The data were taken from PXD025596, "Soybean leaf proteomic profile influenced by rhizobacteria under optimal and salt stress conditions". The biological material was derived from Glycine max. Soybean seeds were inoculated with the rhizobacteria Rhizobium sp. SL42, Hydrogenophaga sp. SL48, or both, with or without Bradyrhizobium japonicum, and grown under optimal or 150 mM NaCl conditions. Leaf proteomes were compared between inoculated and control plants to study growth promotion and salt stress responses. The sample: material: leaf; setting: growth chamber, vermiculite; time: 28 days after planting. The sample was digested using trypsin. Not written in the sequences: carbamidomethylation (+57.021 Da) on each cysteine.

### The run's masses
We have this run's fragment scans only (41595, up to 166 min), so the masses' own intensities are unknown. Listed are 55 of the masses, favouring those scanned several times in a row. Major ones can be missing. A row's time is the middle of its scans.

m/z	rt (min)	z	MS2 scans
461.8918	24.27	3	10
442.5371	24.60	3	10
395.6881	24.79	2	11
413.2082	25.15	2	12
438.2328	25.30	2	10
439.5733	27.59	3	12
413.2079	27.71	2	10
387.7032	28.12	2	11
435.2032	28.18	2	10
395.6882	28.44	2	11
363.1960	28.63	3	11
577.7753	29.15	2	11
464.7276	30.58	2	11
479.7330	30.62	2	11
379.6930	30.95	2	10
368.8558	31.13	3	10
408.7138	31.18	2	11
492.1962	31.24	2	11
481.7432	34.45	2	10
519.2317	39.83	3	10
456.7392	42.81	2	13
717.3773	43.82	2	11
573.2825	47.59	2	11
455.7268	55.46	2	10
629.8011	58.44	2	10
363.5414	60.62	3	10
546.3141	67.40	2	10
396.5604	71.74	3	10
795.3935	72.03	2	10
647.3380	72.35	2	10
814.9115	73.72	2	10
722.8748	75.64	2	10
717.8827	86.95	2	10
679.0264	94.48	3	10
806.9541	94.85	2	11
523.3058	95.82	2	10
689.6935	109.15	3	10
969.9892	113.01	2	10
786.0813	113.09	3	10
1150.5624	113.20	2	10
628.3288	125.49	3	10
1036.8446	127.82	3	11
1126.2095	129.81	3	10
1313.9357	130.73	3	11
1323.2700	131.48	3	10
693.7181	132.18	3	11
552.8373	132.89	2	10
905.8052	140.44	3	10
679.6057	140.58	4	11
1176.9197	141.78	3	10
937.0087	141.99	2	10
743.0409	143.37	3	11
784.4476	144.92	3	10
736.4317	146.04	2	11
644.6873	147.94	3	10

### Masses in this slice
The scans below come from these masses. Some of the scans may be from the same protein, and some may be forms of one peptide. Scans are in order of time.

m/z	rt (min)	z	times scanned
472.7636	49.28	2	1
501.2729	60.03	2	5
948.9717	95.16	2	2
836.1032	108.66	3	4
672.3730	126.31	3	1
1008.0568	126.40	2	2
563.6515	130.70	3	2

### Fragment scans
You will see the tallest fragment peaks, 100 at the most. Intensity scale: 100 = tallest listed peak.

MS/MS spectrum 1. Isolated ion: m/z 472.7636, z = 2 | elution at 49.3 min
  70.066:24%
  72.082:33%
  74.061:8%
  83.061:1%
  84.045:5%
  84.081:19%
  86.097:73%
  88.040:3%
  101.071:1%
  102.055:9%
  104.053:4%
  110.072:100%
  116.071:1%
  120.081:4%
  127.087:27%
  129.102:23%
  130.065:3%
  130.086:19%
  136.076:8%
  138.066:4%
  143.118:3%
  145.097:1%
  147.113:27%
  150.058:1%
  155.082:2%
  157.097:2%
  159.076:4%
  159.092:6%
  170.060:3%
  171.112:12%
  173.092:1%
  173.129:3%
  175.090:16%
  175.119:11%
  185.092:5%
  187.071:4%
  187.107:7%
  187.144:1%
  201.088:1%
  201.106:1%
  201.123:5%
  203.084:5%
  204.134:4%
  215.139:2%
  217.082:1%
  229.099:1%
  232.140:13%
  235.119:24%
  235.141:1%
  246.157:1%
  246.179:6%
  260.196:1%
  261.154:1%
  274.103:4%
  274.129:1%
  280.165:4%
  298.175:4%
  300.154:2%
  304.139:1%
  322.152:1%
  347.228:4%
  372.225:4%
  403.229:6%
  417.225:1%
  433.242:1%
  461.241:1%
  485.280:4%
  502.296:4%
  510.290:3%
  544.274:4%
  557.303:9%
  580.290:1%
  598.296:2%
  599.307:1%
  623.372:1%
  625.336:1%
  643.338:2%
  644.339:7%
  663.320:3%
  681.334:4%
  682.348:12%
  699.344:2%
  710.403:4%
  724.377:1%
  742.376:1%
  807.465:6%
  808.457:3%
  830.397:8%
Fragment ions: 147.113 y1 +K | 246.179 y2 +V | 347.228 y3 +T | 510.290 y4 +Y | 623.372 y5 +I | 710.403 y6 +S | 807.465 y7 +P | 235.119 b2 +HP | 322.152 b3 +S | 598.296 b5 +IY | 699.344 b6 +T | 129.102 y1-18 | 130.086 y1-17 | 304.139 b3-18 | 417.225 b4-18 | 580.290 b5-18 | 681.334 b6-18 | 157.097 internal PS-28 | 173.129 internal SI-28 | 185.092 internal PS | 201.123 internal SI | 280.165 internal PSI-18 | 298.175 internal PSI | 461.241 internal PSIY | 70.066 immonium P | 72.082 immonium V | 74.061 immonium T | 84.081 immonium K-17 | 86.097 immonium L/I | 110.072 immonium H | 136.076 immonium Y
Call: HPSIYTVK, 0.99
Source protein: FAS1 domain-containing protein (LOC100814766, I1KYK0)

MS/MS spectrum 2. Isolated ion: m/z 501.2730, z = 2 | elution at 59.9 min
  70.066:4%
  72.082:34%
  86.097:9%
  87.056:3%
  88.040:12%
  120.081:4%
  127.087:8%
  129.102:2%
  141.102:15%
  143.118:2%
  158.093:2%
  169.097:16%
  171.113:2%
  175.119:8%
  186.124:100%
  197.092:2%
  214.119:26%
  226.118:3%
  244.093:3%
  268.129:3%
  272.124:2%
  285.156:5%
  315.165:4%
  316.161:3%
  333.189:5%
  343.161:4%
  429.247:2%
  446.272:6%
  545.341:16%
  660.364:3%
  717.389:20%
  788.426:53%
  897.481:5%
Fragment ions: 175.119 y1 +R | 333.189 y3 +GT | 446.272 y4 +I | 545.341 y5 +V | 660.364 y6 +D | 717.389 y7 +G | 788.426 y8 +A | 214.119 b2 +NV | 285.156 b3 +A | 158.093 y1-17 | 316.161 y3-17 | 429.247 y4-17 | 197.092 b2-17 | 268.129 b3-17 | 87.056 a1 | 186.124 a2 | 143.118 internal VA-28 | 171.113 internal VA | 244.093 internal AGD | 272.124 internal GDV | 343.161 internal VAGD | 72.082 immonium V | 86.097 immonium L/I | 88.040 immonium D
Call: NVAGDVIGTR, 0.99
Source protein: Chlorophyll a-b binding protein, chloroplastic (LOC100820335, I1MZ32)

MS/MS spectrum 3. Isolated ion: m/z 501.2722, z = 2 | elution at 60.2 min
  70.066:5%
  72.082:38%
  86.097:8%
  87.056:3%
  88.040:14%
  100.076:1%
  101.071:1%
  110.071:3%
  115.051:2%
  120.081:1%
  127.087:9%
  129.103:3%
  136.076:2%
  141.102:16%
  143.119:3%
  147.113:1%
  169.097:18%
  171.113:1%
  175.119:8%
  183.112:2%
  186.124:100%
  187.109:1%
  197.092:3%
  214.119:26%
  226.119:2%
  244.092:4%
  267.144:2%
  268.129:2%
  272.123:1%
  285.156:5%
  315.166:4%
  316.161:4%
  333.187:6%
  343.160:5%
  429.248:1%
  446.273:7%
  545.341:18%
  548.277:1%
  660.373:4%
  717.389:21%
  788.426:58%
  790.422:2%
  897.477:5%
The same precursor as scan 2 and at about the same time. The peaks in common include that scan's b3, y1, y3, y4, y5, y6, y7 and y8.
Fragment ions: 175.119 y1 +R | 333.187 y3 +GT | 446.273 y4 +I | 545.341 y5 +V | 660.373 y6 +D | 717.389 y7 +G | 788.426 y8 +A | 214.119 b2 +NV | 285.156 b3 +A | 316.161 y3-17 | 429.248 y4-17 | 197.092 b2-17 | 267.144 b3-18 | 268.129 b3-17 | 87.056 a1 | 186.124 a2 | 143.119 internal VA-28 | 171.113 internal VA | 244.092 internal AGD | 272.123 internal GDV | 343.160 internal VAGD | 72.082 immonium V | 86.097 immonium L/I | 88.040 immonium D
Call: NVAGDVIGTR, 0.99
Source protein: Chlorophyll a-b binding protein, chloroplastic (LOC100820335, I1MZ32)

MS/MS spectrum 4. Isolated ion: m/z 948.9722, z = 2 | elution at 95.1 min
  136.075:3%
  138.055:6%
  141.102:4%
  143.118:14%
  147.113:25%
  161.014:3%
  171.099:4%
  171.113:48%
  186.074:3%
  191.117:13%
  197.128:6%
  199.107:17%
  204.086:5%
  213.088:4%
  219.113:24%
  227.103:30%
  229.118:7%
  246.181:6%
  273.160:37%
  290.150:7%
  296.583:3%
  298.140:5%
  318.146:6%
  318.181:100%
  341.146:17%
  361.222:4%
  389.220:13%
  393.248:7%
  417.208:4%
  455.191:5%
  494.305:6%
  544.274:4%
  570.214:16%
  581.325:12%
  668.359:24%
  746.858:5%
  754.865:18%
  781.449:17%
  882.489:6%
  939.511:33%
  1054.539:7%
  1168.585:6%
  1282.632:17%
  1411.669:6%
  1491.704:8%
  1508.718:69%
Fragment ions: 147.113 y1 +K | 246.181 y2 +V | 393.248 y3 +F | 581.325 y5 +ST | 668.359 y6 +S | 781.449 y7 +L | 882.489 y8 +T | 939.511 y9 +G | 1054.539 y10 +D | 1168.585 y11 +N | 1282.632 y12 +N | 1411.669 y13 +E | 1508.718 y14 +P | 754.865 y14^2 | 171.113 b2 +VA | 318.181 b3 +F | 389.220 b4 +A | 1491.704 y14-17 | 143.118 a2 | 361.222 a4 | 191.117 internal AF-28 | 199.107 internal PE-28 | 219.113 internal AF | 227.103 internal PE | 290.150 internal AFA | 298.140 internal APE | 341.146 internal PEN | 455.191 internal PENN | 570.214 internal PENND
Call: VAFAPENNDGTLSSTFVK, 0.99
Source protein: FAS1 domain-containing protein (LOC100814766, I1KYK0)

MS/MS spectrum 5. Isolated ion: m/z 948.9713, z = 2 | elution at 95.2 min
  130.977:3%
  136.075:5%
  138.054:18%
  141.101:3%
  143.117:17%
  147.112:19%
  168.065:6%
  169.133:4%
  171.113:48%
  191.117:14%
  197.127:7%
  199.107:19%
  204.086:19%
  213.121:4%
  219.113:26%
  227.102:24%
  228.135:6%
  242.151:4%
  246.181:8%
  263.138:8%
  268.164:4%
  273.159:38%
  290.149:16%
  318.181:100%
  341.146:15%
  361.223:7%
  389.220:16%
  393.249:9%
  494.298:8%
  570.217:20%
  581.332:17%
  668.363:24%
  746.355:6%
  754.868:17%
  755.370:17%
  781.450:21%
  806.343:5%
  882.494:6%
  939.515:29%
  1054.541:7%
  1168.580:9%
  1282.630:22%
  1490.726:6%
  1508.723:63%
Same precursor as scan 4 and at about the same time. Shared peaks include scan 4's y7, y8, y9, y10, y11, y12, y14 and y14^2.
Fragment ions: 147.112 y1 +K | 246.181 y2 +V | 393.249 y3 +F | 494.298 y4 +T | 581.332 y5 +S | 668.363 y6 +S | 781.450 y7 +L | 882.494 y8 +T | 939.515 y9 +G | 1054.541 y10 +D | 1168.580 y11 +N | 1282.630 y12 +N | 1508.723 y14 +PE | 754.868 y14^2 | 171.113 b2 +VA | 318.181 b3 +F | 389.220 b4 +A | 1490.726 y14-18 | 746.355 y14-17^2 | 143.117 a2 | 361.223 a4 | 191.117 internal AF-28 | 199.107 internal PE-28 | 219.113 internal AF | 227.102 internal PE | 290.149 internal AFA | 341.146 internal PEN | 570.217 internal PENND | 755.370 y14^2 M+1
Call: VAFAPENNDGTLSSTFVK, 0.99
Source protein: FAS1 domain-containing protein (LOC100814766, I1KYK0)

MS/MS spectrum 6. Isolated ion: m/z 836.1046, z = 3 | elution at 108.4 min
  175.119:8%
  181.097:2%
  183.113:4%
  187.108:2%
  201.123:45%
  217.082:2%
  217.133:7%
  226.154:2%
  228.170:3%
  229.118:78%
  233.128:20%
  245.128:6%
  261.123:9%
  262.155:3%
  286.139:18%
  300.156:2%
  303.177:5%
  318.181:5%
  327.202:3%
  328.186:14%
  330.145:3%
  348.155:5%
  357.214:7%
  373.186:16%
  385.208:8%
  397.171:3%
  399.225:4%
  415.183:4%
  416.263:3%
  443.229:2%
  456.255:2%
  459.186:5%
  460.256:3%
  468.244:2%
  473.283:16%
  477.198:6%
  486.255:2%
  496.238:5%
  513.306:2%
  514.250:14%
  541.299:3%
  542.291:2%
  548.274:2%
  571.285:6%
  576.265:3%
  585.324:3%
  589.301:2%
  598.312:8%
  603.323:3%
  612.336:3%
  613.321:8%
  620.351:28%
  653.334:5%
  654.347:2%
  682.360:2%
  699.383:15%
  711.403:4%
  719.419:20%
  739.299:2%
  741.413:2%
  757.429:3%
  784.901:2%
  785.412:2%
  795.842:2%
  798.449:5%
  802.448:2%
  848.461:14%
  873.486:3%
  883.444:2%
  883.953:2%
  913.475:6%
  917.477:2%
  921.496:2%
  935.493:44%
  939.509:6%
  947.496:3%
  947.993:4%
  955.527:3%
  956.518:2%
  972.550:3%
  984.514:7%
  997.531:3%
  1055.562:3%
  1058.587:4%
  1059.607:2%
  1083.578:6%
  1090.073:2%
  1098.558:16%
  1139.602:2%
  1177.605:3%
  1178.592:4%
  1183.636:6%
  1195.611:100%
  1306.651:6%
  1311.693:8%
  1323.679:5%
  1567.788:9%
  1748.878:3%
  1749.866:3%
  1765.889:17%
Fragment ions: 175.119 y1 +R | 303.177 y2 +Q | 416.263 y3 +I | 473.283 y4 +G | 620.351 y5 +F | 719.419 y6 +V | 848.461 y7 +E | 935.493 y8 +S | 1098.558 y9 +Y | 1195.611 y10 +P | 598.312 y10^2 | 1323.679 y11 +Q | 1567.788 y13 +PF | 1765.889 y15 +PT | 883.444 y15^2 | 947.496 y16^2 +K | 1139.602 y20^2 | 229.118 b2 +VE | 328.186 b3 +V | 399.225 b4 +A | 514.250 b5 +D | 613.321 b6 +V | 741.413 b7 +K | 939.509 b9 +PT | 1183.636 b11 +PF | 1311.693 b12 +Q | 456.255 y4-17 | 603.323 y5-17 | 917.477 y8-18 | 1177.605 y10-18 | 1178.592 y10-17 | 589.301 y10-18^2 | 1306.651 y11-17 | 653.334 y11-18^2 | 1748.878 y15-17 | 496.238 b5-18 | 921.496 b9-18 | 201.123 a2 | 486.255 a5 | 585.324 a6 | 217.082 internal SE | 217.133 internal PF-28 | 226.154 internal KP | 228.170 internal VK | 233.128 internal PY-28 | 245.128 internal PF | 261.123 internal PY | 286.139 internal VAD | 300.156 internal EVA | 318.181 internal FGI | 327.202 internal KPT | 330.145 internal PYS-18 | 348.155 internal PYS | 373.186 internal PFQ | 385.208 internal VADV | 415.183 internal EVAD | 443.229 internal PTPF | 477.198 internal PYSE | 571.285 internal PTPFQ | 576.265 internal PYSEV | 883.953 y15^2 M+1 | 947.993 y16^2 M+1 | 1749.866 y15-17 M+1
Call: VEVADVKPTPFQPYSEVFGIQR, 0.99
Source protein: Chlorophyll a-b binding protein, chloroplastic (LOC100820335, I1MZ32)

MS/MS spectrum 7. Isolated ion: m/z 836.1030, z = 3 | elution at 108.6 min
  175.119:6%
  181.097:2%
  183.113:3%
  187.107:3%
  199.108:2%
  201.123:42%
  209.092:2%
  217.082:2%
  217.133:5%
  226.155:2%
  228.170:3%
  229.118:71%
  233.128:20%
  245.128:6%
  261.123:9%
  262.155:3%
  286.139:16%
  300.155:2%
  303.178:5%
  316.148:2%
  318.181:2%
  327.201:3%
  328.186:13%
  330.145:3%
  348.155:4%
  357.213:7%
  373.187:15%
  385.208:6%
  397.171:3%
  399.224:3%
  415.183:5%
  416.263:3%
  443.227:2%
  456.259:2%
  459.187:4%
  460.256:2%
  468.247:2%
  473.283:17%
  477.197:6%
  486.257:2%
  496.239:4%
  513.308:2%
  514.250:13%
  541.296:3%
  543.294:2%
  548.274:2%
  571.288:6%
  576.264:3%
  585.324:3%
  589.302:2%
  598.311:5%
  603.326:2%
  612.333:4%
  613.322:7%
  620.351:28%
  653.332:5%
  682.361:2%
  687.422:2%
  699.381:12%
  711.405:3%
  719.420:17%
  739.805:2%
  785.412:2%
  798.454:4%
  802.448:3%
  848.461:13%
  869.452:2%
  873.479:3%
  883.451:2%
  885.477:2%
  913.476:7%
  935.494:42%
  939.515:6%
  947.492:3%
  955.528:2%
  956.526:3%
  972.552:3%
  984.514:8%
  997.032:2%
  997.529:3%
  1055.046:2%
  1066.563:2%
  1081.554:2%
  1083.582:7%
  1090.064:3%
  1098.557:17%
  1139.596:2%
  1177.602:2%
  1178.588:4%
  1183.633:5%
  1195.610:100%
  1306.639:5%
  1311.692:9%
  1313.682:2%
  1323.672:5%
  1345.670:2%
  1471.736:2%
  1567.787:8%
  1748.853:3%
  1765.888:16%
Same precursor as scan 6 and at about the same time. Recurring here: that scan's y10, y10^2, y11, y13, y15, y15^2, y16^2 and y20^2.
Fragment ions: 175.119 y1 +R | 303.178 y2 +Q | 416.263 y3 +I | 473.283 y4 +G | 620.351 y5 +F | 719.420 y6 +V | 848.461 y7 +E | 935.494 y8 +S | 468.247 y8^2 | 1098.557 y9 +Y | 1195.610 y10 +P | 598.311 y10^2 | 1323.672 y11 +Q | 1567.787 y13 +PF | 1765.888 y15 +PT | 883.451 y15^2 | 947.492 y16^2 +K | 997.032 y17^2 +V | 1090.064 y19^2 +AD | 1139.596 y20^2 +V | 229.118 b2 +VE | 328.186 b3 +V | 399.224 b4 +A | 514.250 b5 +D | 613.322 b6 +V | 939.515 b9 +KPT | 1183.633 b11 +PF | 1311.692 b12 +Q | 456.259 y4-17 | 603.326 y5-17 | 1177.602 y10-18 | 1178.588 y10-17 | 589.302 y10-18^2 | 1306.639 y11-17 | 653.332 y11-18^2 | 1748.853 y15-17 | 1081.554 y19-17^2 | 496.239 b5-18 | 201.123 a2 | 486.257 a5 | 585.324 a6 | 181.097 internal PT-18 | 199.108 internal PT | 217.082 internal SE | 217.133 internal PF-28 | 226.155 internal KP | 228.170 internal VK | 233.128 internal PY-28 | 245.128 internal PF | 261.123 internal PY | 286.139 internal VAD | 300.155 internal EVA | 316.148 internal SEV | 318.181 internal FGI | 327.201 internal KPT | 330.145 internal PYS-18 | 348.155 internal PYS | 373.187 internal PFQ | 385.208 internal VADV | 415.183 internal EVAD | 443.227 internal PTPF | 477.197 internal PYSE | 571.288 internal PTPFQ | 576.264 internal PYSEV | 997.529 y17^2 M+1
Call: VEVADVKPTPFQPYSEVFGIQR, 0.99
Source protein: Chlorophyll a-b binding protein, chloroplastic (LOC100820335, I1MZ32)

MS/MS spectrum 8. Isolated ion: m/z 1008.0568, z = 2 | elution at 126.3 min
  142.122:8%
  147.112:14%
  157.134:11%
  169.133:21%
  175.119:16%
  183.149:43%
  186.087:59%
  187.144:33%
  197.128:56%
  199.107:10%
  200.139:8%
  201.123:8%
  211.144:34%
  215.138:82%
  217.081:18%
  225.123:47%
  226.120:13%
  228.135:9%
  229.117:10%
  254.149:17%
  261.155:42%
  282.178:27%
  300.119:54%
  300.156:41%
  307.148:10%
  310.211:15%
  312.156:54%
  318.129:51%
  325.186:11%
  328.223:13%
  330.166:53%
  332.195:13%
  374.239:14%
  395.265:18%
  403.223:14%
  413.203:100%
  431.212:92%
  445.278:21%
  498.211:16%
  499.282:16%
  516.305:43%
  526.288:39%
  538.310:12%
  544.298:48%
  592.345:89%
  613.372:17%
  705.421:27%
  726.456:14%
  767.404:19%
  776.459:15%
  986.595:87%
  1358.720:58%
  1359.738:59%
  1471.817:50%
Fragment ions: 147.112 y1 +K | 261.155 y2 +N | 374.239 y3 +I | 445.278 y4 +A | 592.345 y5 +F | 705.421 y6 +I | 776.459 y7 +A | 986.595 y9 +PL | 1358.720 y12 +DEQ | 1471.817 y13 +I | 215.138 b2 +IT | 330.166 b3 +D | 431.212 b4 +T | 544.298 b5 +L | 197.128 b2-18 | 312.156 b3-18 | 413.203 b4-18 | 526.288 b5-18 | 187.144 a2 | 183.149 internal PL-28 | 200.139 internal IN-28 | 201.123 internal ID-28 | 211.144 internal PL | 217.081 internal TD | 226.120 internal QP | 228.135 internal IN | 229.117 internal ID | 282.178 internal PLA | 300.119 internal TDT-18 | 310.211 internal TLI-18 | 318.129 internal TDT | 328.223 internal TLI | 332.195 internal AIF | 395.265 internal PLAI | 613.372 internal PLAIFA
Call: ITDTLIDEQPLAIFAINK, 0.99
Source protein: FAS1 domain-containing protein (LOC100814766, I1KYK0)

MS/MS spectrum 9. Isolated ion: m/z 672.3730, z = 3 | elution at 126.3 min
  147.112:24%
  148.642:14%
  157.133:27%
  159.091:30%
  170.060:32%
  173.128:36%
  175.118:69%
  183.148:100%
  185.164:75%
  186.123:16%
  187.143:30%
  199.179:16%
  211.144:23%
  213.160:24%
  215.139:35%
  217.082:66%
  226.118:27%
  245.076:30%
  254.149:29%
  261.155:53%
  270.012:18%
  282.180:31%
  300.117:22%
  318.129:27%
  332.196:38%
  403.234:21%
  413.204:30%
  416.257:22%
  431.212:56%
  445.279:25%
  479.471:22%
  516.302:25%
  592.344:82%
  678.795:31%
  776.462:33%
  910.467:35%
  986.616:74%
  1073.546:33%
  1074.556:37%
Same neutral mass as scan 8, in a different charge state and at about the same time. Recurring here: that scan's b2, b4, y1, y2, y4, y5 and y7.
Fragment ions: 147.112 y1 +K | 261.155 y2 +N | 445.279 y4 +AI | 592.344 y5 +F | 776.462 y7 +AI | 215.139 b2 +IT | 431.212 b4 +DT | 413.204 b4-18 | 187.143 a2 | 282.180 internal PLA | 300.117 internal TDT-18 | 318.129 internal TDT | 332.196 internal AIF | 403.234 internal AIFA
Call: ITDTLIDEQPLAIFAINK, 0.90
Source protein: FAS1 domain-containing protein (LOC100814766, I1KYK0)

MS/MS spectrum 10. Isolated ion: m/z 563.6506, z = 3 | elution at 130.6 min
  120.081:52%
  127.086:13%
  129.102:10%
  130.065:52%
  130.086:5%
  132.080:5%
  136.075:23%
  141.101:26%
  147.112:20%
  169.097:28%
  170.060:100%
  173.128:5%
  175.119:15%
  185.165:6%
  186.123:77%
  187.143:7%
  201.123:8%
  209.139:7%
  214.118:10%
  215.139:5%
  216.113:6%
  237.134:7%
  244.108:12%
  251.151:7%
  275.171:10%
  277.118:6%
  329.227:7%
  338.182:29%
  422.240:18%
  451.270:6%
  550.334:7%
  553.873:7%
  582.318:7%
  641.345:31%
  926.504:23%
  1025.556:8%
Fragment ions: 147.112 y1 +K | 275.171 y3 +GA | 422.240 y4 +F | 926.504 y8 | 1025.556 y9 +V | 214.118 b2 +NV | 129.102 y1-18 | 130.086 y1-17 | 201.123 y2-17 | 186.123 a2 | 338.182 internal SLH | 120.081 immonium F | 136.075 immonium Y
Call: NVLSLHVLLDYFGAK, 0.75; else NVLSLHILVDYFGAK, 0.10
Source protein: FAS1 domain-containing protein (LOC100814766, I1KYK0), if the peptide is right

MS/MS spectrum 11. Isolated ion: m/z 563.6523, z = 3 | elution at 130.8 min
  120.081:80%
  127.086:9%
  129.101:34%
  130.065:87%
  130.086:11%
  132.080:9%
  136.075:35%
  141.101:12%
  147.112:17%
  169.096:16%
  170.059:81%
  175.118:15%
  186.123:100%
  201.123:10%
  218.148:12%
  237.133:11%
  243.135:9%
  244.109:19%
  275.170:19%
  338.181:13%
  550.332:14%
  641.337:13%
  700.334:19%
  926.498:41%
Fragment ions: 147.112 y1 +K | 218.148 y2 +A | 275.170 y3 +G | 700.334 y6 +DYF | 926.498 y8 +LL | 129.101 y1-18 | 130.086 y1-17 | 201.123 y2-17 | 186.123 a2 | 237.133 internal HV | 338.181 internal SLH | 120.081 immonium F | 136.075 immonium Y
Call: NVLSLHVLLDYFGAK, 0.90
Source protein: FAS1 domain-containing protein (LOC100814766, I1KYK0)

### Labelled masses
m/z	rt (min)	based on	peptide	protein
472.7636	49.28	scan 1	HPSIYTVK	FAS1 domain-containing protein (I1KYK0)
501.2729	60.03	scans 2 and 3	NVAGDVIGTR	Chlorophyll a-b binding protein, chloroplastic (I1MZ32)
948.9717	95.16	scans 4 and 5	VAFAPENNDGTLSSTFVK	FAS1 domain-containing protein (I1KYK0)
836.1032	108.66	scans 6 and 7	VEVADVKPTPFQPYSEVFGIQR	Chlorophyll a-b binding protein, chloroplastic (I1MZ32)
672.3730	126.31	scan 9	ITDTLIDEQPLAIFAINK	FAS1 domain-containing protein (I1KYK0)
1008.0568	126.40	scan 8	ITDTLIDEQPLAIFAINK	FAS1 domain-containing protein (I1KYK0)
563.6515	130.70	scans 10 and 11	NVLSLHVLLDYFGAK	FAS1 domain-containing protein (I1KYK0)

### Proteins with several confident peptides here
- Scans 1, 4, 5, 8, 9 and 11: 4 peptides of FAS1 domain-containing protein (LOC100814766, I1KYK0). These scans cover residues 73-95, 134-151 and 303-320 of its 415 residues. Scan 10 may belong here too.
- Scans 2, 3, 6 and 7: 2 peptides of Chlorophyll a-b binding protein, chloroplastic (LOC100820335, I1MZ32). These scans cover residues 106-137 of its 278 residues.